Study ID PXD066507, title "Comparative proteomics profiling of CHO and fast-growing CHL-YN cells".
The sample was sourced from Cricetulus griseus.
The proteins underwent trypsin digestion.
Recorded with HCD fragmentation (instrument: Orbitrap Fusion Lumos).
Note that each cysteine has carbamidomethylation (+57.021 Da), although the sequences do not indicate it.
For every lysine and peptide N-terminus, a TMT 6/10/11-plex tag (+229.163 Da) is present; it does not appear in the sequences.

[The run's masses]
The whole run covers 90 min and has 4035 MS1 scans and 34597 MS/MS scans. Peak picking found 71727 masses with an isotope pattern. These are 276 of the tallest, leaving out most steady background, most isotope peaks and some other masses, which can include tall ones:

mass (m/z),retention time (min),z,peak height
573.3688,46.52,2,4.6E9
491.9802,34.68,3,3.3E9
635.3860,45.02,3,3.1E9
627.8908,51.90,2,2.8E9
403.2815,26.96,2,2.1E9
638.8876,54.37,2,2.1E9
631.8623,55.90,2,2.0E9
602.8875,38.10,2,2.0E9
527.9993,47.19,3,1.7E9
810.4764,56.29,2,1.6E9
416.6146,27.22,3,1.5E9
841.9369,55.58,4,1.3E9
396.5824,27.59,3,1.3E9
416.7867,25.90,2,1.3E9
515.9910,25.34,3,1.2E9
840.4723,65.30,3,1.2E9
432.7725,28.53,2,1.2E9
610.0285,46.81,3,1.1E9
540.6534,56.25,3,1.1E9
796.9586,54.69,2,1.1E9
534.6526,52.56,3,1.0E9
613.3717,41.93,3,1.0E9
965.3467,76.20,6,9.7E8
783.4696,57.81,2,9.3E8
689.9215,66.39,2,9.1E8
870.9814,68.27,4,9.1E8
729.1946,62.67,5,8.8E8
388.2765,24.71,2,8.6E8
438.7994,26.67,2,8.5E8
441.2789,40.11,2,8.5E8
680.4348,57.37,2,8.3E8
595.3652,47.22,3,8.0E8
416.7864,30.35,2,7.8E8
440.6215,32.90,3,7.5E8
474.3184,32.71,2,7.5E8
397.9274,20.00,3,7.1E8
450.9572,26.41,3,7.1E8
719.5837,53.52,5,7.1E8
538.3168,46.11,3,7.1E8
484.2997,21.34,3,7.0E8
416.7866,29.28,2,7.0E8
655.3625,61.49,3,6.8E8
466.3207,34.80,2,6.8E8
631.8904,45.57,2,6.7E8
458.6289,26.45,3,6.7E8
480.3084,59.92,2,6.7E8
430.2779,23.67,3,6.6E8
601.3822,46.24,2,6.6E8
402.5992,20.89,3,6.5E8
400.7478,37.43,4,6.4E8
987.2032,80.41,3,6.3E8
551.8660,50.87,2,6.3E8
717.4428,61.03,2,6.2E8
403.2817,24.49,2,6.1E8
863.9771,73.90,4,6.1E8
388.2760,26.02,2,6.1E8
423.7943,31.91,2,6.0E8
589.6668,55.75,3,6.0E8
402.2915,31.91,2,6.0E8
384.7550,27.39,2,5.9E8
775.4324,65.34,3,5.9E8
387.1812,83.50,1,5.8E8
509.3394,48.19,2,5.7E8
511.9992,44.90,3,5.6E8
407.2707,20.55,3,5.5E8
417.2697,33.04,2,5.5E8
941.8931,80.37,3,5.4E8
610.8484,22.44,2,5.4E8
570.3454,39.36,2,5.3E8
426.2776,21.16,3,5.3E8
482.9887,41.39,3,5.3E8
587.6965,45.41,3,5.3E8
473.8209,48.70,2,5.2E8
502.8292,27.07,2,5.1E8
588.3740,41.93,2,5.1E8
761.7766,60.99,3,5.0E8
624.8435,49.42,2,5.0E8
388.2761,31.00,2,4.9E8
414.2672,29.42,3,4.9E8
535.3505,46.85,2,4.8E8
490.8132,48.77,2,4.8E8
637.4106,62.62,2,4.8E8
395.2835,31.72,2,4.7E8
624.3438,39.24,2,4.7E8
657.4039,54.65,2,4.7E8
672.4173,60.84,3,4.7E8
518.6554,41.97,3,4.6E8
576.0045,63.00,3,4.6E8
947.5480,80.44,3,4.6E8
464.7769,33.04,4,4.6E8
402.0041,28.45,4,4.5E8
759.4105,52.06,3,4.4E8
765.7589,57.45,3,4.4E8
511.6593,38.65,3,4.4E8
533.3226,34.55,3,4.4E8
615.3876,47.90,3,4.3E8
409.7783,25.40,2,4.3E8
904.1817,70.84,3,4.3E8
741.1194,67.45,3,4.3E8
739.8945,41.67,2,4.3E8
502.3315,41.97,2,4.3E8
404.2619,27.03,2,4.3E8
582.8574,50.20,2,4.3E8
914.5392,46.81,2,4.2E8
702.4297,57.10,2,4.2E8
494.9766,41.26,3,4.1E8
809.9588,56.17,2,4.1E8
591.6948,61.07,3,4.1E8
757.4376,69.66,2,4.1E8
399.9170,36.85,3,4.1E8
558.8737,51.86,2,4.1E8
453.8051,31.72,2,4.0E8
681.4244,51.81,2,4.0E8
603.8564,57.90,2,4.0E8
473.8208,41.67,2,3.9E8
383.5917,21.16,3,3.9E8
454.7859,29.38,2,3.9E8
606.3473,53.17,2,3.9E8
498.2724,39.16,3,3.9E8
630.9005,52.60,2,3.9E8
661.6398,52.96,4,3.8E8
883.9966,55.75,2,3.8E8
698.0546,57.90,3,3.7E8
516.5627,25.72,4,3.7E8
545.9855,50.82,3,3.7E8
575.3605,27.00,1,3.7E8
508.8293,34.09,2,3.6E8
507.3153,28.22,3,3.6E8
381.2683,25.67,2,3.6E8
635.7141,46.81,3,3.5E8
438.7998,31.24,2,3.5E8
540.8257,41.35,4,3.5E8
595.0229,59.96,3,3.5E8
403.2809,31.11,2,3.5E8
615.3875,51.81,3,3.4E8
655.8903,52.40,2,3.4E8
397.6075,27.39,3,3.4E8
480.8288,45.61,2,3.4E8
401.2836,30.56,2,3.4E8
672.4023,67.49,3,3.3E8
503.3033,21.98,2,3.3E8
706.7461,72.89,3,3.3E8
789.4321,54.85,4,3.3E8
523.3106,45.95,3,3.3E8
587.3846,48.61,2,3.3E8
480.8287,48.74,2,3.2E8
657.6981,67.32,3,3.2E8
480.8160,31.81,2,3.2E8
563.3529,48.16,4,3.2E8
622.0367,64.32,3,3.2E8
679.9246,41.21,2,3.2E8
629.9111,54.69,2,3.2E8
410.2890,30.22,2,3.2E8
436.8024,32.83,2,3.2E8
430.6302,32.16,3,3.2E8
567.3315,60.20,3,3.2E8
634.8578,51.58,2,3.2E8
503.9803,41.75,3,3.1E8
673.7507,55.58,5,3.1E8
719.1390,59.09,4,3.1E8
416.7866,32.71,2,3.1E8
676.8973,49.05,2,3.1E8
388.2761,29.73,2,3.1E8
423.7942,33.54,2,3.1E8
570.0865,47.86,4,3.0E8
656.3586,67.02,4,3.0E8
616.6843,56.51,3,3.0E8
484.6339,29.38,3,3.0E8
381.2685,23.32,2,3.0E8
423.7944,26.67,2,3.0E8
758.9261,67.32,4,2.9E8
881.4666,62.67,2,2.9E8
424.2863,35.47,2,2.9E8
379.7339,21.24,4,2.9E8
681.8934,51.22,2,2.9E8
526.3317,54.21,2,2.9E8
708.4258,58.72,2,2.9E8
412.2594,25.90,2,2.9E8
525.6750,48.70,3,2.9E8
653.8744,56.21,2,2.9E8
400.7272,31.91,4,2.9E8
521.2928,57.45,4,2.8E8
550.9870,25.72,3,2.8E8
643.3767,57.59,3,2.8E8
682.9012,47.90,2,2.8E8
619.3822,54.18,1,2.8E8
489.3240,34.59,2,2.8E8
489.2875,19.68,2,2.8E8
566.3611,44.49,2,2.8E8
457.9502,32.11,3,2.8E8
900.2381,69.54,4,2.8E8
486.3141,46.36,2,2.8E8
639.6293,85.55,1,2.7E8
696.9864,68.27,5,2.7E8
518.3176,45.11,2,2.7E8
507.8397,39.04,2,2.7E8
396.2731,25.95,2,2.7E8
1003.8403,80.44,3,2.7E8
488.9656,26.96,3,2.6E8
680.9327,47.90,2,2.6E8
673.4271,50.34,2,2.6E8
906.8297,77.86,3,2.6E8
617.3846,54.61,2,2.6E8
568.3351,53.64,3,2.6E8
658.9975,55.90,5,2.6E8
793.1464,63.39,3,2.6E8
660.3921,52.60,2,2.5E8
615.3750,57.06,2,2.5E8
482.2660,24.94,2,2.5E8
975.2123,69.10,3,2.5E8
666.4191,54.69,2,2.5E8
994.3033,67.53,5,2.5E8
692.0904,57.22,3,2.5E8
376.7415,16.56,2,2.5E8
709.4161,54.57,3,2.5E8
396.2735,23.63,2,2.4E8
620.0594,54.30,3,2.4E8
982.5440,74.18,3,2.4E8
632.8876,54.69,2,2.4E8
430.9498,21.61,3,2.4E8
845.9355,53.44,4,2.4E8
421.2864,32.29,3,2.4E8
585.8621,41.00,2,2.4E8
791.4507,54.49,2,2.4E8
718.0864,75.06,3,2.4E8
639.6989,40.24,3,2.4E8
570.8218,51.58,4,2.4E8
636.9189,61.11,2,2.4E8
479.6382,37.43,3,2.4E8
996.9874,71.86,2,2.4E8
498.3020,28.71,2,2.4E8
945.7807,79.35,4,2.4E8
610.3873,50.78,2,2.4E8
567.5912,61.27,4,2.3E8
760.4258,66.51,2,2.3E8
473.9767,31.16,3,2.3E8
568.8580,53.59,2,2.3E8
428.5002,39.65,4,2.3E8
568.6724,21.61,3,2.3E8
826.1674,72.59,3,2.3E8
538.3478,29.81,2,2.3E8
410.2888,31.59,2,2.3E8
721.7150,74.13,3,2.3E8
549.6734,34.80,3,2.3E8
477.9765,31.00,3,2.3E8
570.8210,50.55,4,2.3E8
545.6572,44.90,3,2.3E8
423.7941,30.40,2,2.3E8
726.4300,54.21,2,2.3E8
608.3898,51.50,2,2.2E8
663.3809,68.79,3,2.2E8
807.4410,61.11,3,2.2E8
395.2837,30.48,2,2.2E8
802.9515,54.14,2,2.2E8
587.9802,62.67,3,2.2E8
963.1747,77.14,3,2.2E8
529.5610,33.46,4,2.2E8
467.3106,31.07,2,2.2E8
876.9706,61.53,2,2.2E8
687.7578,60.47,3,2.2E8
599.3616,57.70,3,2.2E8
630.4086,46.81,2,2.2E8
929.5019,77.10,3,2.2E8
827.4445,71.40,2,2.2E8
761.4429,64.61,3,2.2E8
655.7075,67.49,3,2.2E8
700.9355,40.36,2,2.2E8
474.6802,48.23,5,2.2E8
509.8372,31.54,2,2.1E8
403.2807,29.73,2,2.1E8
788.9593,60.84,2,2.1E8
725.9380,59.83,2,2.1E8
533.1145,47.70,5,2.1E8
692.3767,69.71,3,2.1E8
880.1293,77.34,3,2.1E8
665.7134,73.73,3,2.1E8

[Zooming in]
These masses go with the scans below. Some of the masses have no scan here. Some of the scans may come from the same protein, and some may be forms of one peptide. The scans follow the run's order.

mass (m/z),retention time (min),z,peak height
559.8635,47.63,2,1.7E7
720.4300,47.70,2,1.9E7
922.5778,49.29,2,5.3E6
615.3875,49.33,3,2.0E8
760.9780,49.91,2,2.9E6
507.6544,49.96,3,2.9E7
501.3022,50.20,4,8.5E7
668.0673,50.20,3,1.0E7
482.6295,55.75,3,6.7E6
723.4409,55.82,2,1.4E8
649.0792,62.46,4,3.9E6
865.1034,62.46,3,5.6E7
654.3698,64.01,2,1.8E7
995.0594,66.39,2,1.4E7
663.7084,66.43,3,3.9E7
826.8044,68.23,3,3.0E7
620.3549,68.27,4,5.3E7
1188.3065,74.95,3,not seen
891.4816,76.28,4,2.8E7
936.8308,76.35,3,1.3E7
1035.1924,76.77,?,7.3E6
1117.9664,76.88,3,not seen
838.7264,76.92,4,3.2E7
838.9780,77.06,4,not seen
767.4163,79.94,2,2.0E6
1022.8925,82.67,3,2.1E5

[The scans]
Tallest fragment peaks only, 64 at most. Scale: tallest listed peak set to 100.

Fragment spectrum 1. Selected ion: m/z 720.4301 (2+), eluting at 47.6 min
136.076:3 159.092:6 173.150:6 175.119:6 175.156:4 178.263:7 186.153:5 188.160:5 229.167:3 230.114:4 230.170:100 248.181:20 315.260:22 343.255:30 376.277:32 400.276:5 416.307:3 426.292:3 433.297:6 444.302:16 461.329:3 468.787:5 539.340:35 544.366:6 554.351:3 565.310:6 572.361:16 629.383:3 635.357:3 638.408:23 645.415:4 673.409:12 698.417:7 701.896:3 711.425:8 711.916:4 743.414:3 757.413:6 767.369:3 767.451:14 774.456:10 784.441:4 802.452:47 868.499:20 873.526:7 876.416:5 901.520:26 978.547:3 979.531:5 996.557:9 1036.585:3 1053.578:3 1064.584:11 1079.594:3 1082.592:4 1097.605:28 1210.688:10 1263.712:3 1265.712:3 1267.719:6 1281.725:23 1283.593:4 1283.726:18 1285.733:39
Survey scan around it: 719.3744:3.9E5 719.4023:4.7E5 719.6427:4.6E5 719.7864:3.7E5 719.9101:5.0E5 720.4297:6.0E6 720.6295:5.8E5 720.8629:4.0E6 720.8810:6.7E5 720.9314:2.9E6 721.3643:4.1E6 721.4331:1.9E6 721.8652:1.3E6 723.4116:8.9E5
Leading candidate: LTQTEVYK, 0.99
Peak annotations:
  230.170 whole tag
  802.452 b5
  539.340 y2
  376.277 y1
  343.255 b1
  1097.605 y7
  901.520 b6
  638.408 y3
  315.260 a1
  868.499 y5
  444.302 b2
  572.361 b3
  767.451 y4
  673.409 b4
  1064.584 b7
  774.456 a5
  996.557 y6
  711.425 precursor-H2O 2+
  873.526 a6
  544.366 a3
  979.531 y6-NH3
  784.441 b5-H2O
  645.415 a4
  711.916 precursor-NH3 2+
  230.114 int TQ
  416.307 a2
  136.076 imm(Y)
  426.292 b2-H2O
  1036.585 a7
  978.547 y6-H2O
  1079.594 y7-H2O
  554.351 b3-H2O

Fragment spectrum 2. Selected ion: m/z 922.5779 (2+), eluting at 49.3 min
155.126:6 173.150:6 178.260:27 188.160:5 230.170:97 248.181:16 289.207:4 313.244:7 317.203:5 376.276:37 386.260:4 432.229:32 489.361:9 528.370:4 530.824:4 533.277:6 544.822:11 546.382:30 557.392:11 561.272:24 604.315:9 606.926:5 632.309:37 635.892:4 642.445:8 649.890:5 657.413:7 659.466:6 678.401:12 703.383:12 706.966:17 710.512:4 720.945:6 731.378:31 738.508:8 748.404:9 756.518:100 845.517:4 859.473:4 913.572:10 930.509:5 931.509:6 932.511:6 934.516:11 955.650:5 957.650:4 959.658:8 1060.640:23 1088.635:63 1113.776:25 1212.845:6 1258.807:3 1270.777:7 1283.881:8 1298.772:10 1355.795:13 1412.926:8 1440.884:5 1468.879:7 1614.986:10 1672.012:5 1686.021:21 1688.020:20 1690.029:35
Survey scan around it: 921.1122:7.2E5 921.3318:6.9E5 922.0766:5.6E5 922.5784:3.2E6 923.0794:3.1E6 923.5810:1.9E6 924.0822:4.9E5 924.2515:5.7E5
Leading candidate: SDEAVKPLGIK, 0.99
Peak annotations:
  756.518 y5
  230.170 whole tag
  1088.635 b6
  632.309 b4
  376.276 y1
  432.229 b2
  731.378 b5
  546.382 y3
  1113.776 y6
  561.272 b3
  1060.640 a6
  706.966 y9 2+
  1355.795 b9
  678.401 b9 2+
  703.383 a5
  557.392 y6 2+
  544.822 b6 2+
  913.572 precursor-H2O 2+
  1298.772 b8
  604.315 a4
  489.361 y2
  1283.881 y8
  642.445 y8 2+
  1412.926 y9
  657.413 int EAVK
  1468.879 b10
  1270.777 a8
  533.277 a3
  659.466 y4
  1212.845 y7
  606.926 y7 2+
  317.203 b1
  1440.884 a10
  649.890 b8 2+
  289.207 a1
  528.370 y3-H2O

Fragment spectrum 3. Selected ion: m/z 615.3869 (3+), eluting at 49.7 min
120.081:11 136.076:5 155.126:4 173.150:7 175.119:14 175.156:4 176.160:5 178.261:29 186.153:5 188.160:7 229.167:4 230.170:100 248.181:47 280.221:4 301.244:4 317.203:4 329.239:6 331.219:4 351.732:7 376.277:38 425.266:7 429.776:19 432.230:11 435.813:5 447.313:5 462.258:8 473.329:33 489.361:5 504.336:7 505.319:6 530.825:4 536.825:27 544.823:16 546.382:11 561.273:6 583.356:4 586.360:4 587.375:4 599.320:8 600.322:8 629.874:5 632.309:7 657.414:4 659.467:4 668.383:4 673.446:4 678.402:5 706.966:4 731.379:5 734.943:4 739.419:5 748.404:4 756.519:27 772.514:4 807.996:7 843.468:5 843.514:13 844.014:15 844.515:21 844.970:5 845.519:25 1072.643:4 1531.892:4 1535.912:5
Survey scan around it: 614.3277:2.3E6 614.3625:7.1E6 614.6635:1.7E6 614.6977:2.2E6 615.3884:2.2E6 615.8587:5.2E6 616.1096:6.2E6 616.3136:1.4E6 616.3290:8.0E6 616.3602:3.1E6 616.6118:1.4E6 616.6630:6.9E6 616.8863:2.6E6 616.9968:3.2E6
Same neutral mass as scan 2, at another charge and at about the same time. Shared peaks include scan 2's b6 2+, b9 2+, y1, y2, y3, y4, y5 and y9 2+.
Leading candidate: SDEAVKPLGIK, 0.99
Peak annotations:
  230.170 whole tag
  376.277 y1
  756.519 y5
  544.823 b6 2+
  546.382 y3
  432.230 b2
  632.309 b4
  561.273 b3
  731.379 b5
  678.402 b9 2+
  489.361 y2
  706.966 y9 2+
  657.414 int EAVK
  317.203 b1
  734.943 b10 2+
  659.467 y4

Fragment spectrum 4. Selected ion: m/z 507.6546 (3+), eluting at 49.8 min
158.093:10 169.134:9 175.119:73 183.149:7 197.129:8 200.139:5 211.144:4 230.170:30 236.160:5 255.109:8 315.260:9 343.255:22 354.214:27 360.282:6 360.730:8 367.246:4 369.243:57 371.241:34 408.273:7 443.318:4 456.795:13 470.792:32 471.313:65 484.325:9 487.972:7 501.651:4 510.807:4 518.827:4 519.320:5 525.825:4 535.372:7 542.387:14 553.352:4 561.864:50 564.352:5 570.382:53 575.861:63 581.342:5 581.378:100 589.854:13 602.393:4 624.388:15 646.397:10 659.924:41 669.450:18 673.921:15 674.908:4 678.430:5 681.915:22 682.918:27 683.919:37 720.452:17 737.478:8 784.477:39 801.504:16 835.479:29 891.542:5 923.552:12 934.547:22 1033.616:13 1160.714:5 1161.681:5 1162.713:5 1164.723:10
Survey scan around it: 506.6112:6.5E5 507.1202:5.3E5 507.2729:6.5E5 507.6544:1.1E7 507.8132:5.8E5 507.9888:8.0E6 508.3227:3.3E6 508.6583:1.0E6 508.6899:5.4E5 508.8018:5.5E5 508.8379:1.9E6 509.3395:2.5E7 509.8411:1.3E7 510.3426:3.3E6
Leading candidate: LQVVDRPLPVR, 0.99
Peak annotations:
  581.378 y5
  175.119 y1
  471.313 b2
  575.861 b8 2+
  369.243 y6 2+
  570.382 b3
  784.477 b5
  371.241 y3
  470.792 b6 2+
  230.170 whole tag
  835.479 y7-NH3
  354.214 y3-NH3
  343.255 b1
  934.547 y8-NH3
  669.450 b4
  720.452 y6-NH3
  673.921 b10 2+
  624.388 b9 2+
  542.387 a3
  1033.616 y9-NH3
  589.854 y10 2+
  923.552 b6-NH3
  158.093 y1-NH3
  169.134 int PV-CO
  315.260 a1
  484.325 y4
  360.730 y6-NH3 2+
  197.129 int PV
  737.478 y6
  183.149 int PL-CO
  519.320 b7 2+
  564.352 y5-NH3
  581.342 y10-NH3 2+
  1161.681 y10-NH3
  525.825 y9 2+
  501.651 precursor-H2O 3+
  553.352 b3-NH3
  367.246 int RPL
  211.144 int PL
  443.318 a2
  510.807 b7-NH3 2+

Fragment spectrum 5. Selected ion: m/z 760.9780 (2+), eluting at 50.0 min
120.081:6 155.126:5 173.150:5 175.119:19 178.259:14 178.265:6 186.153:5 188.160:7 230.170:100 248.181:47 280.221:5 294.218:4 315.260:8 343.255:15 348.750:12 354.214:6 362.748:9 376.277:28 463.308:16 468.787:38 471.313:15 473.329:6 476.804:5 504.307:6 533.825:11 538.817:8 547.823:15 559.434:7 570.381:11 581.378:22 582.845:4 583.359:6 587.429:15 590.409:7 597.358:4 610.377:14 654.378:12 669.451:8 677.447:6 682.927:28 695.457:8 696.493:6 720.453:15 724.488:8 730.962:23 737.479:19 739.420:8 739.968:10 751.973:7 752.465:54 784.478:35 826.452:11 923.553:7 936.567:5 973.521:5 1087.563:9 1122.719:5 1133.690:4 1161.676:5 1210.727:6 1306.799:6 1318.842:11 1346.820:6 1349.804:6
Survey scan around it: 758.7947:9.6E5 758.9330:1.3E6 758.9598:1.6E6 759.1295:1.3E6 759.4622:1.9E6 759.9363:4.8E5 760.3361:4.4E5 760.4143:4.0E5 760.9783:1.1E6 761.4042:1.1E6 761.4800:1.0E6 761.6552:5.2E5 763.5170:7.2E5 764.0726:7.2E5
The same neutral mass as scan 4, in a different charge state and at about the same time. Shared peaks include that scan's b1, b2, b3, b4, b5, y1, y5 and y6.
Leading candidate: LQVVDRPLPVR, 0.99
Peak annotations:
  230.170 whole tag
  752.465 precursor-NH3 2+
  784.478 b5
  581.378 y5
  175.119 y1
  737.479 y6
  471.313 b2
  720.453 y6-NH3
  343.255 b1
  570.381 b3
  315.260 a1
  669.451 b4
  923.553 b6-NH3
  751.973 precursor-H2O 2+
  354.214 y3-NH3
  1161.676 y10-NH3
  1133.690 b8-NH3
Likely co-fragmented peptide: KHPDASVNFSEFSK (3+, m/z 760.76): y1 376.277, y2 463.308, y3 610.377, b2 724.488, y4 739.420, y5 826.452, b4 936.567, y6 973.521, y7 1087.563

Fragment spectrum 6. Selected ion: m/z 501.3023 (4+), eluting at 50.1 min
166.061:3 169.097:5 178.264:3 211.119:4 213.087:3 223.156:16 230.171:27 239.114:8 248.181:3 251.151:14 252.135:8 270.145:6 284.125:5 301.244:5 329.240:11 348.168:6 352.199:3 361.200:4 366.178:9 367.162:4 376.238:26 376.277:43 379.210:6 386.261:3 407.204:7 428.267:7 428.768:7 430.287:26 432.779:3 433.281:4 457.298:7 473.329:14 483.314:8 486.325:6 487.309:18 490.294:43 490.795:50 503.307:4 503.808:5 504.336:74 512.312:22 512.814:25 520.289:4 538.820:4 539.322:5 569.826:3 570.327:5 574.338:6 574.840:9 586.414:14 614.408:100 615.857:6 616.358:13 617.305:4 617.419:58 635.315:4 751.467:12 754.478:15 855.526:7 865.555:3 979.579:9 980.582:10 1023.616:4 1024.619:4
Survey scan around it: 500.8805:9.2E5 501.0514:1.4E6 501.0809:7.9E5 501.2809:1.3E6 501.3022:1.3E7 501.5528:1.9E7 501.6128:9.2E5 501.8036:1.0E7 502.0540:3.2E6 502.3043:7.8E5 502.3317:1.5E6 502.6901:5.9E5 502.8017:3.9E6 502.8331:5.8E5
Leading candidate: VTAIHIDPATHLQK, 0.99
Peak annotations:
  614.408 b4
  504.336 y2
  617.419 y3
  490.795 b7 2+ isotope
  490.294 b7 2+
  376.277 y1
  230.171 whole tag
  376.238 b5 2+
  430.287 b2
  512.814 y7 2+ isotope
  512.312 y7 2+
  487.309 y2-NH3
  223.156 int IH-CO
  754.478 y4
  473.329 a3
  586.414 a4
  251.151 int IH
  751.467 b5
  329.240 b1
  980.582 b7 isotope
  979.579 b7
  366.178 int HID
  252.135 int PAT-H2O
  239.114 int TH
  483.314 b3-H2O
  407.204 int PATH
  428.768 y5 2+ isotope
  428.267 y5 2+
  855.526 y5
  615.857 b10-H2O 2+
  486.325 y2-H2O
  379.210 int HLQ
  574.338 b9 2+
  270.145 int PAT
  539.322 b8 2+ isotope
  169.097 int PA
  301.244 a1
  284.125 int DPA
  1024.619 y7 isotope
  538.820 b8 2+
  520.289 int PATHL
  211.119 int TH-CO
  503.307 y7-H2O 2+
  1023.616 y7
  213.087 int DP
  432.779 b6 2+
  352.199 int THL
  569.826 y8 2+

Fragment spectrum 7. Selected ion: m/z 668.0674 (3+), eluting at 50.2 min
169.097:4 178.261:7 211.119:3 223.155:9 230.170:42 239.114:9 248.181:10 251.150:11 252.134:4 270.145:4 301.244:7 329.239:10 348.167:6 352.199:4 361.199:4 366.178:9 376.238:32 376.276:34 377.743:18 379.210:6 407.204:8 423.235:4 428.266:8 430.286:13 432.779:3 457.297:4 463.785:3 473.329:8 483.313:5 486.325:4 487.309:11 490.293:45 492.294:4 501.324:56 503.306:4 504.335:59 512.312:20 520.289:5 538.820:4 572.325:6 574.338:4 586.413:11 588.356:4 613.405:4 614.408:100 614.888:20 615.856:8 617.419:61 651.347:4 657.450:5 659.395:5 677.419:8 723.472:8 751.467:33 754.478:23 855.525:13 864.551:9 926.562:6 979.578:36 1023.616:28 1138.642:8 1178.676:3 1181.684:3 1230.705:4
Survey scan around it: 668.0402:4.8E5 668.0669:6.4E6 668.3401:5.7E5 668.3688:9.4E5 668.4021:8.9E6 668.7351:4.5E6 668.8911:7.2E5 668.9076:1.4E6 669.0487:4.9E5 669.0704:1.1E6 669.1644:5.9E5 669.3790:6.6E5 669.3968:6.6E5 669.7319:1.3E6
Same neutral mass as scan 6, at another charge and at about the same time. Shared peaks include that scan's y1, y2, y3, y4, y5, y5 2+, y7 and y7 2+.
Leading candidate: VTAIHIDPATHLQK, 0.99
Peak annotations:
  614.408 b4
  617.419 y3
  504.335 y2
  501.324 b3
  490.293 b7 2+
  230.170 whole tag
  979.578 b7
  376.276 y1
  751.467 b5
  376.238 b5 2+
  1023.616 y7
  754.478 y4
  512.312 y7 2+
  377.743 y4 2+
  855.525 y5
  430.286 b2
  586.413 a4
  251.150 int IH
  487.309 y2-NH3
  329.239 b1
  366.178 int HID
  864.551 b6
  223.155 int IH-CO
  239.114 int TH
  473.329 a3
  428.266 y5 2+
  407.204 int PATH
  723.472 a5
  1138.642 y8
  615.856 b10-H2O 2+
  301.244 a1
  379.210 int HLQ
  926.562 y6
  520.289 int PATHL
  483.313 b3-H2O
  503.306 y7-H2O 2+
  486.325 y2-H2O
  352.199 int THL
  538.820 b8 2+
  169.097 int PA
  1230.705 b10-H2O
  423.235 int TAIH
  270.145 int PAT
  252.134 int PAT-H2O
  574.338 b9 2+
  211.119 int TH-CO
  463.785 y6 2+
  432.779 b6 2+

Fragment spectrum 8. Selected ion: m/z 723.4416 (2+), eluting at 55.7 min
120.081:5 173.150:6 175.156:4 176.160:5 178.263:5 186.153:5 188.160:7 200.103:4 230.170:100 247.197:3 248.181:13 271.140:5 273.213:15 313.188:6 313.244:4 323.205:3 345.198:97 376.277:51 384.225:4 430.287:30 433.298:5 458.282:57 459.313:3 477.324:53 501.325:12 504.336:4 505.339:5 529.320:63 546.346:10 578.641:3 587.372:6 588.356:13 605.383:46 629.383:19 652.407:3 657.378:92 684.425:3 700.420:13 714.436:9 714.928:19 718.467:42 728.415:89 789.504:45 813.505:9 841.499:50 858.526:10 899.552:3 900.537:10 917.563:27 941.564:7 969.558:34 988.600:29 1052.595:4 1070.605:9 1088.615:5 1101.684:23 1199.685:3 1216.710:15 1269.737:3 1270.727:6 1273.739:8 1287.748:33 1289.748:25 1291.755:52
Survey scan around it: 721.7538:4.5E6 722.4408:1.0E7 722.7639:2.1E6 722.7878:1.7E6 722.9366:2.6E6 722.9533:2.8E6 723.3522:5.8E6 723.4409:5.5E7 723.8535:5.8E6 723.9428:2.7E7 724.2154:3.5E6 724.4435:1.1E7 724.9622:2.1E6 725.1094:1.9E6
Leading candidate: DLAQALQTK, 0.99
Peak annotations:
  230.170 whole tag
  345.198 b1
  657.378 b4
  728.415 b5
  529.320 b3
  458.282 b2
  477.324 y2
  376.277 y1
  841.499 b6
  605.383 y3
  789.504 y5
  718.467 y4
  969.558 b7
  430.287 a2
  988.600 y7
  917.563 y6
  1101.684 y8
  629.383 a4
  714.928 precursor-NH3 2+
  700.420 a5
  588.356 y3-NH3
  501.325 a3
  900.537 y6-NH3
  1070.605 b8
  714.436 precursor-H2O 2+
  813.505 a6
  941.564 a7
  313.188 int LAQ
  587.372 y3-H2O
  271.140 int AQA
  200.103 int AQ
  384.225 int LAQA
  1052.595 b8-H2O
  899.552 y6-H2O
  459.313 y2-H2O

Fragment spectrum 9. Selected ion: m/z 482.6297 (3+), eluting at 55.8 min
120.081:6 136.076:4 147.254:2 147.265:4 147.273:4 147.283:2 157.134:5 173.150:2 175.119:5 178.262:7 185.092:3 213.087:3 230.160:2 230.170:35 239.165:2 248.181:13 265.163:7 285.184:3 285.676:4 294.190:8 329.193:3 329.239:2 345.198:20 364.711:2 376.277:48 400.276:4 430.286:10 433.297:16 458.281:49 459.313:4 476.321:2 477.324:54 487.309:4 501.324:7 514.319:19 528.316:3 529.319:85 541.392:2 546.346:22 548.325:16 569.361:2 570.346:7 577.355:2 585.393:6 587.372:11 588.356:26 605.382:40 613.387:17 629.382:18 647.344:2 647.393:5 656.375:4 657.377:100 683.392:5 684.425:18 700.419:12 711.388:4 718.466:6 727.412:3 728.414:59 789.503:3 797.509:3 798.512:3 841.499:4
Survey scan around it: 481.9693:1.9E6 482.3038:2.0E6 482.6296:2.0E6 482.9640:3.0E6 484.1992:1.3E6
Same neutral mass as scan 8, in a different charge state and at about the same time. Shared peaks include scan 8's b4, b5, b6, y1, y2, y3, y4 and y5.
Leading candidate: DLAQALQTK, 0.99
Peak annotations:
  657.377 b4
  529.319 b3
  728.414 b5
  477.324 y2
  458.281 b2
  376.277 y1
  605.382 y3
  230.170 whole tag
  588.356 y3-NH3
  345.198 b1
  629.382 a4
  700.419 a5
  587.372 y3-H2O
  430.286 a2
  294.190 y3-H2O 2+
  501.324 a3
  718.466 y4
  459.313 y2-H2O
  841.499 b6
  711.388 b5-NH3
  789.503 y5
  230.160 y2-H2O 2+
  239.165 y2 2+

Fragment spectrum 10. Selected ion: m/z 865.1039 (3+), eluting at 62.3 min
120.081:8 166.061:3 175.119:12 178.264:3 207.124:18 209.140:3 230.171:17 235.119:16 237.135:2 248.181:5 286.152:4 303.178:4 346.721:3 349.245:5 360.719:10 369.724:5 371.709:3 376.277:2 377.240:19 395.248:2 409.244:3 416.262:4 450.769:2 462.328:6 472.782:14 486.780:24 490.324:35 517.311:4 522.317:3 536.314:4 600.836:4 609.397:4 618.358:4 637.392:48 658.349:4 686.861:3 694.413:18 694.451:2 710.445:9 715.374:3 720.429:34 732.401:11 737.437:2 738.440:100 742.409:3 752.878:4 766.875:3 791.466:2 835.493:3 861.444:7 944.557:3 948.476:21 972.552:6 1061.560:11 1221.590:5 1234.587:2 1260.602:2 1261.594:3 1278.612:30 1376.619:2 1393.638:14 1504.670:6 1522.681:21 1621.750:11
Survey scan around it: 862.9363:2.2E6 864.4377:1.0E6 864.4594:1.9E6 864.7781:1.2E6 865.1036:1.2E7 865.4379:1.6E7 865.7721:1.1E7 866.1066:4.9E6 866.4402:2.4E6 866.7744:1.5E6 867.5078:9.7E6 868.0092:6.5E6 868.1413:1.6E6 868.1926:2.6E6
Leading candidate: FIFTPHVEDGCLSENTTLQR, 0.99
Peak annotations:
  738.440 b4
  637.392 b3
  490.324 b2
  720.429 b4-H2O
  1278.612 y11
  486.780 b6 2+
  948.476 y8
  1522.681 y13
  377.240 b1
  207.124 int PH-CO
  230.171 whole tag
  235.119 int PH
  1393.638 y12
  175.119 y1
  1061.560 y9
  732.401 y6
  1621.750 y14
  710.445 a4
  120.081 imm(F)
  861.444 y7
  972.552 b6
  1504.670 y13-H2O
  462.328 a2
  349.245 a1
  1221.590 y10
  609.397 a3
  658.349 b9 2+
  286.152 y2-NH3
  618.358 y5
  536.314 b7 2+
  600.836 b8 2+
  517.311 y4
  416.262 y3
  303.178 y2
  715.374 y6-NH3
  944.557 a6
  1261.594 y11-NH3
  686.861 b10 2+
  209.140 int HV-CO
  835.493 b5
  766.875 b11 2+
  237.135 int HV
  1376.619 y12-NH3
  1260.602 y11-H2O

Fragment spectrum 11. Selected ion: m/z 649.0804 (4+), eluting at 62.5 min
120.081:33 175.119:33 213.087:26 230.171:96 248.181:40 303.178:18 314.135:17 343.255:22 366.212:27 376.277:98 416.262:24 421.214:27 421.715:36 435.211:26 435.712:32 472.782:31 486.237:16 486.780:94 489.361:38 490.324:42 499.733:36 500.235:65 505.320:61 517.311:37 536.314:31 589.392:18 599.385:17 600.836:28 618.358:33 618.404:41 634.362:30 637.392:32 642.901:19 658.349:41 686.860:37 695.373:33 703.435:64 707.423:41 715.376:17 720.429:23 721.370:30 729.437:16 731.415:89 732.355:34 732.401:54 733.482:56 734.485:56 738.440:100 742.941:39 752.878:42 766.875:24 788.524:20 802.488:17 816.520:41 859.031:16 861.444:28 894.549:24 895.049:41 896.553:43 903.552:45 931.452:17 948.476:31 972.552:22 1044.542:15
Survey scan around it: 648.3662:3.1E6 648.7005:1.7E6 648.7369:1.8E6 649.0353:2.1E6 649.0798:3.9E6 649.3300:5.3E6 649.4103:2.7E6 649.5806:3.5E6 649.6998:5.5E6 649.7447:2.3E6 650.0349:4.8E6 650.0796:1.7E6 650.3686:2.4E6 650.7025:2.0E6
Same neutral mass as scan 10, at another charge and at about the same time. The peaks in common include scan 10's y1, y2, y3, y4, y5, y6, y7 and y8.
Leading candidate: FIFTPHVEDGCLSENTTLQR, 0.98
Peak annotations:
  738.440 b4
  230.171 whole tag
  486.780 b6 2+
  732.401 y6
  490.324 b2
  658.349 b9 2+
  686.860 b10 2+
  517.311 y4
  175.119 y1
  618.358 y5
  120.081 imm(F)
  637.392 b3
  948.476 y8
  536.314 b7 2+
  600.836 b8 2+
  861.444 y7
  416.262 y3
  766.875 b11 2+
  720.429 b4-H2O
  972.552 b6
  303.178 y2
  715.376 y6-NH3
  931.452 b14 2+
  1044.542 y9-NH3
Likely co-fragmented peptide: IFVGGLSPDTPEEK (3+, m/z 649.70): y1 376.277, y2 505.320, b3 589.392, y3 634.362, b5 703.435, y4 731.415, b6 816.520, b7 903.552

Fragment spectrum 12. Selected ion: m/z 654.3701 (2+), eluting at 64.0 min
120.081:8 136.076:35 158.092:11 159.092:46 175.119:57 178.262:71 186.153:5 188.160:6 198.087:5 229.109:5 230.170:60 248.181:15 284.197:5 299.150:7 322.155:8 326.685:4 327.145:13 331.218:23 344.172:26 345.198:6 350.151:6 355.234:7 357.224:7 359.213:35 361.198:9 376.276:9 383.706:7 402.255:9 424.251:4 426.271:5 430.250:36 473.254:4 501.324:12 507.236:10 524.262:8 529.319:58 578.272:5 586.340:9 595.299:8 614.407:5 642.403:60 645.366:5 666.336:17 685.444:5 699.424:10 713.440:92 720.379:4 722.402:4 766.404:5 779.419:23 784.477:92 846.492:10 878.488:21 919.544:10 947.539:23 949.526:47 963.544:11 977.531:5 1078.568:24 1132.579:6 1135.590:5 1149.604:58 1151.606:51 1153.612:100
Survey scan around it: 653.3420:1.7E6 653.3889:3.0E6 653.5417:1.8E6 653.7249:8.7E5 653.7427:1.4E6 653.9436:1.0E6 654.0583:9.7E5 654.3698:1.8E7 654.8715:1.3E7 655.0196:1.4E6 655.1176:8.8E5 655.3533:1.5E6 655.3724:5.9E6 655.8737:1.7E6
Leading candidate: EAVLAAYWR, 0.99
Peak annotations:
  713.440 b5
  784.477 b6
  230.170 whole tag
  642.403 b4
  529.319 b3
  175.119 y1
  949.526 y8
  159.092 imm(W)
  430.250 b2
  136.076 imm(Y)
  359.213 b1
  344.172 y2-NH3
  947.539 b7
  331.218 a1
  779.419 y6
  878.488 y7
  666.336 y5
  501.324 a3
  158.092 y1-NH3
  507.236 y3-NH3
  919.544 a7
  402.255 a2
  361.198 y2
  524.262 y3
  595.299 y4
  322.155 int YW-CO
  355.234 int AVLA
  350.151 int YW
  284.197 int AVL
  645.366 precursor-H2O 2+
  578.272 y4-NH3
  685.444 a5
  614.407 a4

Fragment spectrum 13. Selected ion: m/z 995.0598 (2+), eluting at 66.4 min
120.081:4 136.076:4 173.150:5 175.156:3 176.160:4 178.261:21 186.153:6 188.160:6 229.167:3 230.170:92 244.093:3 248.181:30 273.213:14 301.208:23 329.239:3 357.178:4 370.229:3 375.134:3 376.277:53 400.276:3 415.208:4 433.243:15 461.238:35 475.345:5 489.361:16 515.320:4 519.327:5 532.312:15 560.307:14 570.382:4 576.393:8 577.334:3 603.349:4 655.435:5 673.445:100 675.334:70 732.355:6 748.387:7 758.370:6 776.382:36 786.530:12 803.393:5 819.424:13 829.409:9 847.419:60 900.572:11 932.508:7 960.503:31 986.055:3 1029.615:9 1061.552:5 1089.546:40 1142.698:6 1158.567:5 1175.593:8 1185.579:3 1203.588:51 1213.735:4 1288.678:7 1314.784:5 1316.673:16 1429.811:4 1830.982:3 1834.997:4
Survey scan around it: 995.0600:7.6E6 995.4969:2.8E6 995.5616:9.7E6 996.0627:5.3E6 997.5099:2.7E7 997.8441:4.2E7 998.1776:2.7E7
Leading candidate: ACVDTALENLPSLK, 0.99
Peak annotations:
  673.445 y4
  230.170 whole tag
  675.334 b4
  847.419 b6
  376.277 y1
  1203.588 b9
  1089.546 b8
  776.382 b5
  461.238 b2
  960.503 b7
  301.208 b1
  1316.673 b10
  489.361 y2
  433.243 a2
  532.312 a3
  273.213 a1
  560.307 b3
  819.424 a6
  786.530 y5
  900.572 y6
  1029.615 y7
  829.409 b6-H2O
  576.393 y3
  1175.593 a9
  932.508 a7
  1288.678 a10
  748.387 a5
  1142.698 y8
  758.370 b5-H2O
  1061.552 a8
  655.435 y4-H2O
  1314.784 y10
  357.178 int LEN
  1213.735 y9
  1429.811 y11
  1185.579 b9-H2O
  375.134 int CVD
  244.093 int EN
  986.055 precursor-H2O 2+

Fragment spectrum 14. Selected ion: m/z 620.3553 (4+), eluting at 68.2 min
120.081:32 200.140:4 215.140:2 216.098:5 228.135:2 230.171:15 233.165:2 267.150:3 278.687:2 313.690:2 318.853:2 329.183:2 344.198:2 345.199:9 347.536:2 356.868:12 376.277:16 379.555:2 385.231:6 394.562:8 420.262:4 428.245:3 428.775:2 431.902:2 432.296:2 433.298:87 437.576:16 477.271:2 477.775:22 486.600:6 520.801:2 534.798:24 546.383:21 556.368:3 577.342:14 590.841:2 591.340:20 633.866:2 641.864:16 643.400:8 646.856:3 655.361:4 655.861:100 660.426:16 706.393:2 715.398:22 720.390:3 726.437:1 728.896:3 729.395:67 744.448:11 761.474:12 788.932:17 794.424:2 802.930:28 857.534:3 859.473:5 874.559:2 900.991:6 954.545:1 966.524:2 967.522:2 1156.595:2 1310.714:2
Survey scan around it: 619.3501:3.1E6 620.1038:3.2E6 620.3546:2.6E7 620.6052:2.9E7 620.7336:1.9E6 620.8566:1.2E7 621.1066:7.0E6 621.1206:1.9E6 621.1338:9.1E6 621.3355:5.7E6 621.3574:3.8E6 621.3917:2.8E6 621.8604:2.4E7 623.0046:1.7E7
Leading candidate: DHKDNLEFFLTNLGK, 0.99
Peak annotations:
  655.861 b7 2+
  433.298 y2
  729.395 b8 2+
  120.081 imm(F)
  802.930 b9 2+
  534.798 b5 2+
  477.775 b4 2+
  546.383 y3
  591.340 b6 2+
  660.426 y4
  437.576 b7 3+
  376.277 y1
  230.171 whole tag
  356.868 b5 3+
  761.474 y5
  744.448 y5-NH3
  345.199 b1
  643.400 y4-NH3
  394.562 b6 3+
  486.600 b8 3+
  900.991 b11-H2O 2+
  216.098 int TN
  859.473 b10 2+
  200.140 int NL-CO
  420.262 b3 2+
  857.534 y6-NH3
  646.856 b7-H2O 2+
  720.390 b8-H2O 2+
  318.853 b4 3+
  215.140 int LT
  428.775 y6-H2O 2+
  874.559 y6
  794.424 b9-NH3 2+
  1310.714 b7
  228.135 int NL
  329.183 int LTN
  954.545 b4

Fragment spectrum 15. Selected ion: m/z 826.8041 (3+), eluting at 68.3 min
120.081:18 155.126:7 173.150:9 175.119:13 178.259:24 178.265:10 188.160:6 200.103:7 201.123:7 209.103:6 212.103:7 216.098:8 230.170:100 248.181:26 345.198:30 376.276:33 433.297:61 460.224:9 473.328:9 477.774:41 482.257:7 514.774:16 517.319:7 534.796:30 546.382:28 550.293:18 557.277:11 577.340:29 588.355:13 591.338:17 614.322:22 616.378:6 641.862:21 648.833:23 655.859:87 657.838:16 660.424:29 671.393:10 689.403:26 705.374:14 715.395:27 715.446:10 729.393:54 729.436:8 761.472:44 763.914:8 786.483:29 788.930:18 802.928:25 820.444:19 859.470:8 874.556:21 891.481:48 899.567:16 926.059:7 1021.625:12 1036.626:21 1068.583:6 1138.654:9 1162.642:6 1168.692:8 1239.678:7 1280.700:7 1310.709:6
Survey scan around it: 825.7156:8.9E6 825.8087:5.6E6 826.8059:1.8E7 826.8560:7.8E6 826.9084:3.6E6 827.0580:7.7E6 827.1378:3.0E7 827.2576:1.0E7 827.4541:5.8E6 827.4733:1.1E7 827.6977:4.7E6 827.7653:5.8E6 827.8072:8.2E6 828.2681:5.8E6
The same neutral mass as scan 14, in a different charge state and at about the same time. Recurring here: that scan's b9 2+, b10 2+, y1, y2, y3, y4, y5 and y6.
Leading candidate: DHKDNLEFFLTNLGK, 0.99
Peak annotations:
  230.170 whole tag
  655.859 b7 2+
  433.297 y2
  729.393 b8 2+
  761.472 y5
  477.774 b4 2+
  376.276 y1
  345.198 b1
  534.796 b5 2+
  660.424 y4
  546.382 y3
  802.928 b9 2+
  874.556 y6
  820.444 y12 2+
  120.081 imm(F)
  591.338 b6 2+
  1021.625 y7
  216.098 int TN
  1168.692 y8
  859.470 b10 2+
  482.257 b2
  1280.700 y9-NH3
  1310.709 b7
  1068.583 b5

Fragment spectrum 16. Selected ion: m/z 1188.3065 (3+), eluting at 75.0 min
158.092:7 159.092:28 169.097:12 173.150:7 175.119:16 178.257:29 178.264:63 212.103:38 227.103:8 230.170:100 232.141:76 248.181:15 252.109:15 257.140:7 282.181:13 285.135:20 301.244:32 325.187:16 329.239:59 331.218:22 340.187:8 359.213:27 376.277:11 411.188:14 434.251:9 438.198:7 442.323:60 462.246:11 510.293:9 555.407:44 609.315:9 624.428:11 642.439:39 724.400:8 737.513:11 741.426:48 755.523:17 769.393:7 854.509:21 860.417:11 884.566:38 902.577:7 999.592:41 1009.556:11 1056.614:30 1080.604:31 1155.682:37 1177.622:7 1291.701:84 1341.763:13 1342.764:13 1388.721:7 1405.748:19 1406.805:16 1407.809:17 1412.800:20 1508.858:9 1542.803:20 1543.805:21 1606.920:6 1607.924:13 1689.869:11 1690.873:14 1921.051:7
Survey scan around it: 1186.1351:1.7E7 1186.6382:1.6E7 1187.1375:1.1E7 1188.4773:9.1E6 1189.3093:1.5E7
Leading candidate: VLLSLEN(deam)GVWAPNLHFHNPNPEIPALLDGR, 0.99
Peak annotations:
  230.170 whole tag
  1291.701 y12
  232.141 y2
  442.323 b2
  329.239 b1
  741.426 y7
  555.407 b3
  999.592 b7
  642.439 b4
  884.566 b6
  212.103 int PN
  1155.682 b9
  301.244 a1
  1080.604 y10
  1056.614 b8
  159.092 imm(W)
  1543.805 b26-NH3 2+
  854.509 y8
  1412.800 b11
  1542.803 y14
  285.135 int HF
  1405.748 y13
  755.523 b5
  325.187 int PNL
  175.119 y1
  252.109 int HN
  1690.873 y15 isotope
  282.181 int IPA
  1342.764 b10 isotope
  1341.763 b10
  169.097 int AP
  462.246 int PNLH
  1689.869 y15
  737.513 b5-H2O
  624.428 b4-H2O
  609.315 int PNLHF
  510.293 int PALLD
  227.103 int PE
  724.400 y7-NH3
  340.187 int PEI
  257.140 int HF-CO
  158.092 y1-NH3
  438.198 int PNPE
  1177.622 y11-NH3
  1388.721 y13-NH3

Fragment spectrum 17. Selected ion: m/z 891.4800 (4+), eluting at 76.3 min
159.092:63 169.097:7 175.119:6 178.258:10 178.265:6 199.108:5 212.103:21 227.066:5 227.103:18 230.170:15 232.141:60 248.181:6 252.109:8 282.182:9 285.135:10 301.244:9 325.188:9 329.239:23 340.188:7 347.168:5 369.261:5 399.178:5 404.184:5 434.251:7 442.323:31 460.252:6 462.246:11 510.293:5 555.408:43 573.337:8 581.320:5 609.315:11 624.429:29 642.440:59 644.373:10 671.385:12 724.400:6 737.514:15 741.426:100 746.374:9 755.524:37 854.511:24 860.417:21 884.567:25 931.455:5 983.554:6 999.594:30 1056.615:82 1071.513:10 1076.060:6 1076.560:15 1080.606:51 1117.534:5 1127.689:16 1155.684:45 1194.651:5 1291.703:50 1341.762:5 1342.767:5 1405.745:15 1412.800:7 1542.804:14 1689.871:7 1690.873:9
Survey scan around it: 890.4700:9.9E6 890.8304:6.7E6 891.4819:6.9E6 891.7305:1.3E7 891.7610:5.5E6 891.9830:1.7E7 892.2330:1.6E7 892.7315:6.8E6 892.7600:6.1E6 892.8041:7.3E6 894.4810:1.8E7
The same neutral mass as scan 16, at another charge. Shared peaks include scan 16's y2, y7, y8, y10, y12, y13, y14 and y15.
Leading candidate: VLLSLEN(deam)GVWAPNLHFHNPNPEIPALLDGR, 0.99
Peak annotations:
  741.426 y7
  1056.615 b8
  159.092 imm(W)
  232.141 y2
  642.440 b4
  1080.606 y10
  1291.703 y12
  1155.684 b9
  555.408 b3
  755.524 b5
  442.323 b2
  999.594 b7
  624.429 b4-H2O
  884.567 b6
  854.511 y8
  329.239 b1
  212.103 int PN
  227.103 int PE
  1127.689 a9
  230.170 whole tag
  1405.745 y13
  737.514 b5-H2O
  1076.560 y19 2+ isotope
  1542.804 y14
  462.246 int PNLH
  609.315 int PNLHF
  285.135 int HF
  644.373 y6
  301.244 a1
  325.188 int PNL
  1690.873 y15 isotope
  282.182 int IPA
  746.374 int PNLHFH
  573.337 y5
  252.109 int HN
  340.188 int PEI
  1412.800 b11
  1689.871 y15
  169.097 int AP
  460.252 y4
  1076.060 y19 2+
  175.119 y1
  724.400 y7-NH3
  983.554 y9
  347.168 y3
  1194.651 y11
  510.293 int PALLD
  1342.767 b10 isotope
  399.178 int FHN
  199.108 int PE-CO
  1341.762 b10

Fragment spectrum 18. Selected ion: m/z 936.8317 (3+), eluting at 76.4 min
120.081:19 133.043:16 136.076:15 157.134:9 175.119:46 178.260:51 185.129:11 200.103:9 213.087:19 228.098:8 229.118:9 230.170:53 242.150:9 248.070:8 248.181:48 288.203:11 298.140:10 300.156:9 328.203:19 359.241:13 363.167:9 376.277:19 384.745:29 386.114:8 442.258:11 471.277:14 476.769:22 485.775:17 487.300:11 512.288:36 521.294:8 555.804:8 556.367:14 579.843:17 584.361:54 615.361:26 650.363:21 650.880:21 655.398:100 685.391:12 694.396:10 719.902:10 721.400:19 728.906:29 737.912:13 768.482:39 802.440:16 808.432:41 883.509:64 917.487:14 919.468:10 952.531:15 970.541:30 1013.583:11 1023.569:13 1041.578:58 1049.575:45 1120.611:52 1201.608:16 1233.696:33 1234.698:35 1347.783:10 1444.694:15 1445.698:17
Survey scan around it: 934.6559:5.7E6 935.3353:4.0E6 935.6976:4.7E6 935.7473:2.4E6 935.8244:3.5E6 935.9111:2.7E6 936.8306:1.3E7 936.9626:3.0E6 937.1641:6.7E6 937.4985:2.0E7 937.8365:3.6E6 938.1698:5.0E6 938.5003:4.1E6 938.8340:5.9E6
Leading candidate: GPSIALDSACSSSLLALQSAYQAIR, 0.99
Peak annotations:
  655.398 b5
  883.509 b7
  1041.578 b9
  584.361 b4
  230.170 whole tag
  1120.611 y10
  175.119 y1
  1049.575 y9
  808.432 y7
  768.482 b6
  1234.698 y11 isotope
  1233.696 y11
  970.541 b8
  650.363 y5
  721.400 y6
  1445.698 b13-H2O isotope
  133.043 imm(C(cam))
  1201.608 b10
  952.531 b8-H2O
  136.076 imm(Y)
  1444.694 b13-H2O
  471.277 b3
  556.367 a4
  359.241 y3
  1023.569 b9-H2O
  185.129 int IA
  1013.583 a9
  487.300 y4
  288.203 y2
  919.468 y8-NH3
  363.167 int AYQ
  157.134 int IA-CO
  229.118 int LD
  300.156 int ALD
  242.150 int LQ
  200.103 int QA
  248.070 int CS

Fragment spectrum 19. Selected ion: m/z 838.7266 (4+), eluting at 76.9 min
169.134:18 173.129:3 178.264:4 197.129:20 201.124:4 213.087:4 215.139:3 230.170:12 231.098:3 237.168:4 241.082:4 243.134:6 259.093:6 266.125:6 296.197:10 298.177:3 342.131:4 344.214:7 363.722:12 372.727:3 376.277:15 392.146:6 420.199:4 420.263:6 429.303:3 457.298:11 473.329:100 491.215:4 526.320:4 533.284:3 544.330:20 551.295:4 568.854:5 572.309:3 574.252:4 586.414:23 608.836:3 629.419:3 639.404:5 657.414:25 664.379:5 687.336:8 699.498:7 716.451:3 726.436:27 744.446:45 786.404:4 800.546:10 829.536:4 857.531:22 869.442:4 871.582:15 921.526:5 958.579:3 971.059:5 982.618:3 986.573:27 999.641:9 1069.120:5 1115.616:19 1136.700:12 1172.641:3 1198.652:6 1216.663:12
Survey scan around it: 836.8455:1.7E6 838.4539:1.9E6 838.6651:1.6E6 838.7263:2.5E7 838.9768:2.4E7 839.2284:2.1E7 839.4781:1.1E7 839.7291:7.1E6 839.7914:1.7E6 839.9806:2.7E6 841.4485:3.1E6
Leading candidate: NLSLSLEETPVVFEDVTIHQATILPK, 0.99
Peak annotations:
  473.329 y2
  744.446 b5
  986.573 b7
  726.436 b5-H2O
  657.414 b4
  586.414 y3
  857.531 b6
  544.330 b3
  197.129 int PV
  1115.616 b8
  169.134 int PV-CO
  871.582 y6
  376.277 y1
  1216.663 b9
  1136.700 y8
  230.170 whole tag
  457.298 b2
  296.197 int PVV
  800.546 y5
  999.641 y7
  687.336 int PVVFED
  699.498 y4
  344.214 b1
  259.093 int EE
  266.125 int HQ
  1198.652 b9-H2O
  392.146 int FED
  243.134 int LE
  639.404 b4-H2O
  568.854 y8 2+
  491.215 int VFED
  241.082 int EE-H2O
  526.320 b3-H2O
  213.087 int ET-H2O
  829.536 a6
  237.168 y2 2+
  201.124 int LS
  629.419 a4
  173.129 int LS-CO
  429.303 a2
  298.177 int TPV
  572.309 int PVVFE
  215.139 int TI
  231.098 int ET
  982.618 y7-NH3
  958.579 a7
  716.451 y11-H2O 2+

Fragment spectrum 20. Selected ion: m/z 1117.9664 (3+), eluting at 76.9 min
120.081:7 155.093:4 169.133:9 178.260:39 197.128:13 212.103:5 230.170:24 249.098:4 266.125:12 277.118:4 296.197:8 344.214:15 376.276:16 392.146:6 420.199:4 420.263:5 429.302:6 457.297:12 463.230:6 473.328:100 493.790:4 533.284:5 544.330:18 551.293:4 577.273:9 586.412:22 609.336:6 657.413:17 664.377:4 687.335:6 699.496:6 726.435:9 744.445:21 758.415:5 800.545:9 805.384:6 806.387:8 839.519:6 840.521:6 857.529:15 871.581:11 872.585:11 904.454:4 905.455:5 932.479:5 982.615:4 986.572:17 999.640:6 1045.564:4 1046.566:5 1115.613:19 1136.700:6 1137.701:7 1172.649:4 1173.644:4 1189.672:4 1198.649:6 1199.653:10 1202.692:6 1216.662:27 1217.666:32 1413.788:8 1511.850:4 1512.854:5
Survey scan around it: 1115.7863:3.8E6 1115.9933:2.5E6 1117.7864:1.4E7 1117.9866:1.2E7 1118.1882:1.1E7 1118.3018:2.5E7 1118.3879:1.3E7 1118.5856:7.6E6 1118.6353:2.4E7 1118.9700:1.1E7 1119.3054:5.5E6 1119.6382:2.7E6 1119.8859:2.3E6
The same neutral mass as scan 19, in a different charge state and at about the same time. Recurring here: scan 19's y1, y2, y3, y4, y5, y6, y7 and y8.
Leading candidate: NLSLSLEETPVVFEDVTIHQATILPK, 0.99
Peak annotations:
  473.328 y2
  1217.666 b9 isotope
  1216.662 b9
  230.170 whole tag
  586.412 y3
  744.445 b5
  1115.613 b8
  544.330 b3
  986.572 b7
  657.413 b4
  376.276 y1
  344.214 b1
  857.529 b6
  197.128 int PV
  266.125 int HQ
  457.297 b2
  872.585 y6 isotope
  871.581 y6
  169.133 int PV-CO
  800.545 y5
  726.435 b5-H2O
  296.197 int PVV
  1137.701 y8 isotope
  120.081 imm(F)
  699.496 y4
  840.521 b6-H2O isotope
  392.146 int FED
  999.640 y7
  839.519 b6-H2O
  687.335 int PVVFED
  429.302 a2
  1198.649 b9-H2O
  1136.700 y8
  1512.854 b12 isotope
  982.615 y7-NH3
  1511.850 b12
  277.118 int FE

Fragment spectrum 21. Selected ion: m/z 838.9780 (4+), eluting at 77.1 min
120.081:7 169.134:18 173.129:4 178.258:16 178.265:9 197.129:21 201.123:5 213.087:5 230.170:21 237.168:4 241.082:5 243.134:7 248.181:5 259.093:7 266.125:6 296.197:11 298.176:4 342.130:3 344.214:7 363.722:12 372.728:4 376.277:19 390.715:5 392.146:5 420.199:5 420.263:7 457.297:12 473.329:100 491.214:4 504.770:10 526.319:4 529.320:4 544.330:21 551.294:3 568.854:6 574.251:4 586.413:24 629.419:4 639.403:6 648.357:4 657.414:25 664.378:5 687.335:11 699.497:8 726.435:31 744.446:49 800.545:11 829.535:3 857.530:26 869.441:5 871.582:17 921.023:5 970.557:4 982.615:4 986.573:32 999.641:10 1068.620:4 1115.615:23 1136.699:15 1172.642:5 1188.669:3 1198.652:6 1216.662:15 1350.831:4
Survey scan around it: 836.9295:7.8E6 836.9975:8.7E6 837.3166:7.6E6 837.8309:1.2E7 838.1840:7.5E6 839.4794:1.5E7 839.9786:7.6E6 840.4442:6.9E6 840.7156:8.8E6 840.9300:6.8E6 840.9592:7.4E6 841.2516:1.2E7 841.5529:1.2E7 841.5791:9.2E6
Leading candidate: NLSLSLEETPVVFEDVTIHQATILPK with an M+1 precursor, 0.99
Peak annotations:
  473.329 y2
  744.446 b5
  986.573 b7
  726.435 b5-H2O
  857.530 b6
  657.414 b4
  586.413 y3
  1115.615 b8
  197.129 int PV
  230.170 whole tag
  544.330 b3
  376.277 y1
  169.134 int PV-CO
  871.582 y6
  1136.699 y8
  1216.662 b9
  457.297 b2
  800.545 y5
  687.335 int PVVFED
  296.197 int PVV
  999.641 y7
  699.497 y4
  344.214 b1
  243.134 int LE
  259.093 int EE
  120.081 imm(F)
  1198.652 b9-H2O
  266.125 int HQ
  639.403 b4-H2O
  568.854 y8 2+
  241.082 int EE-H2O
  201.123 int LS
  392.146 int FED
  921.023 y14 2+
  526.319 b3-H2O
  491.214 int VFED
  237.168 y2 2+
  970.557 y15 2+
  298.176 int TPV
  173.129 int LS-CO
  982.615 y7-NH3
  1068.620 y17 2+
  629.419 a4
  1350.831 y10
  1188.669 a9
  829.535 a6

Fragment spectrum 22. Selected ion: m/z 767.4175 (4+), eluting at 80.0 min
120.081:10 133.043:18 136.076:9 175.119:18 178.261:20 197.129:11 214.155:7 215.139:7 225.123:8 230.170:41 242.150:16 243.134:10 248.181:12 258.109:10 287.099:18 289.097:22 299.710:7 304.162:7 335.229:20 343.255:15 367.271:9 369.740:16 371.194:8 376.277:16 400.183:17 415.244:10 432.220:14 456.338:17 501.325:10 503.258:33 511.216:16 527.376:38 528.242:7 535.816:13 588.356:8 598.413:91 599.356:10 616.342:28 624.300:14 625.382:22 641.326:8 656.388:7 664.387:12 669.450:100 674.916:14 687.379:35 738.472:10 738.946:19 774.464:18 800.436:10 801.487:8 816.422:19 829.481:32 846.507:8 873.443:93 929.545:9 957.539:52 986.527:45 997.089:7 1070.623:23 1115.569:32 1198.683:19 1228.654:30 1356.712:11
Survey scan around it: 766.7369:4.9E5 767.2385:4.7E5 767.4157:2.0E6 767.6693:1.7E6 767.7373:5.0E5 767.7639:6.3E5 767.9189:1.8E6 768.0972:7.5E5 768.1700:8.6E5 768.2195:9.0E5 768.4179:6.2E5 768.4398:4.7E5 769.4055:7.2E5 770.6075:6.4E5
Leading candidate: LLAAACQLQLN(deam)GNLQLELGEALAQER, 0.75 / LLAAACQLQLNGN(deam)LQLELGEALAQER, 0.15
Peak annotations for the leading candidate:
  669.450 b5
  873.443 y8
  598.413 b4
  957.539 b7
  986.527 y9
  230.170 whole tag
  527.376 b3
  687.379 y6
  503.258 y4
  829.481 b6
  1115.569 y10
  1228.654 y11
  616.342 y5
  1070.623 b8
  289.097 int CQ
  1198.683 b9
  816.422 y7
  133.043 imm(C(cam))
  175.119 y1
  287.099 int N(deam)GN
  456.338 b2
  400.183 int LN(deam)GN
  242.150 int QL
  343.255 b1
  432.220 y3
  1356.712 y12
  243.134 int LE
  258.109 int QE
  929.545 a7
  801.487 a6
  371.194 int QLE
  225.123 int LE-H2O
  215.139 int LE-CO
  214.155 int QL-CO
  304.162 y2

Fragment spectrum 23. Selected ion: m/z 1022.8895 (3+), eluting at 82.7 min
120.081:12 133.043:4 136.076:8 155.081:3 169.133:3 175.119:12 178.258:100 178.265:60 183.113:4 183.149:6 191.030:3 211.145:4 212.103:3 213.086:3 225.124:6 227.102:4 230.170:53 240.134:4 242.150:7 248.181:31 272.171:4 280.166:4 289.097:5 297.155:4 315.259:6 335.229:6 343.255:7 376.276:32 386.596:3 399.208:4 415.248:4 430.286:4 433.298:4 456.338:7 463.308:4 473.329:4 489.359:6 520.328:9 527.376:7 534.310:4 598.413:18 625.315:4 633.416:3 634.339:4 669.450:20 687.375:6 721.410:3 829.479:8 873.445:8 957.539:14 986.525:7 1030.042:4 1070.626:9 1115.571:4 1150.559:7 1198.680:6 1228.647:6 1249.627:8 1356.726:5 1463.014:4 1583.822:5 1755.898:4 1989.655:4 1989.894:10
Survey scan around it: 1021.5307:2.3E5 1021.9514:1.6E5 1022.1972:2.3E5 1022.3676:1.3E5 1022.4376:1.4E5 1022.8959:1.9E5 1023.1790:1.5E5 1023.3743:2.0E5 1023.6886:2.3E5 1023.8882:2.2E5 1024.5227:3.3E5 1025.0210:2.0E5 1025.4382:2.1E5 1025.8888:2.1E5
Leading candidate: LLAAACQLQLN(deam)GNLQLELGEALAQER, 0.80 / LLAAACQLQLNGN(deam)LQLELGEALAQER, 0.05
Peak annotations for the leading candidate:
  230.170 whole tag
  669.450 b5
  598.413 b4
  957.539 b7
  175.119 y1
  1070.626 b8
  829.479 b6
  873.445 y8
  456.338 b2
  343.255 b1
  527.376 b3
  986.525 y9
  1228.647 y11
  315.259 a1
  1198.680 b9
  687.375 y6
  1583.822 y14
  1356.726 y12
  1115.571 y10
  133.043 imm(C(cam))
  1755.898 y16

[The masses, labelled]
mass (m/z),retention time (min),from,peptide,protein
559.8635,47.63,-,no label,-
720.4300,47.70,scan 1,LTQTEVYK,Fasn
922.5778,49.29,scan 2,SDEAVKPLGIK,Fasn
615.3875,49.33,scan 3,SDEAVKPLGIK,Fasn
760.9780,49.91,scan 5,LQVVDRPLPVR,Fasn
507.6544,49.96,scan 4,LQVVDRPLPVR,Fasn
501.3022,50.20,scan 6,VTAIHIDPATHLQK,Fasn
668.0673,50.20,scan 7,VTAIHIDPATHLQK,Fasn
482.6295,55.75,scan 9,DLAQALQTK,Fasn
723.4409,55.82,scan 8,DLAQALQTK,Fasn
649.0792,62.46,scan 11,FIFTPHVEDGCLSENTTLQR,Fasn
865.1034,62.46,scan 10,FIFTPHVEDGCLSENTTLQR,Fasn
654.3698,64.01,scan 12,EAVLAAYWR,Fasn
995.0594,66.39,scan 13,ACVDTALENLPSLK,Fasn
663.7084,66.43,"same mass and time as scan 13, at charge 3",ACVDTALENLPSLK,Fasn
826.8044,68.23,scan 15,DHKDNLEFFLTNLGK,Fasn
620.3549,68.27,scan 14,DHKDNLEFFLTNLGK,Fasn
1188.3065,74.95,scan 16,VLLSLEN(deam)GVWAPNLHFHNPNPEIPALLDGR,Fasn
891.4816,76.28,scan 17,VLLSLEN(deam)GVWAPNLHFHNPNPEIPALLDGR,Fasn
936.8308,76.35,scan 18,GPSIALDSACSSSLLALQSAYQAIR,Fasn
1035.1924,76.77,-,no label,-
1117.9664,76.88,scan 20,NLSLSLEETPVVFEDVTIHQATILPK,Fasn
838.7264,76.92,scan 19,NLSLSLEETPVVFEDVTIHQATILPK,Fasn
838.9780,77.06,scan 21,NLSLSLEETPVVFEDVTIHQATILPK with an M+1 precursor,Fasn
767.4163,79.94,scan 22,LLAAACQLQLN(deam)GNLQLELGEALAQER (uncertain),Fasn
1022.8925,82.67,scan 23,LLAAACQLQLN(deam)GNLQLELGEALAQER (uncertain),Fasn

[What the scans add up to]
- Scans 1, 2, 3, 4, 5, 6, 7, 8, 9, 10, 11, 12, 13, 14, 15, 16, 17, 18, 19, 20, 21, 22 and 23: 13 peptides of Fatty acid synthase (Fasn, G3GXD7). These scans cover residues 152-176, 344-384, 523-533, 598-606, 788-802, 902-927, 986-993, 1053-1066, 1118-1137, 1144-1152, 1176-1201 and 1221-1234 of its 2503 residues.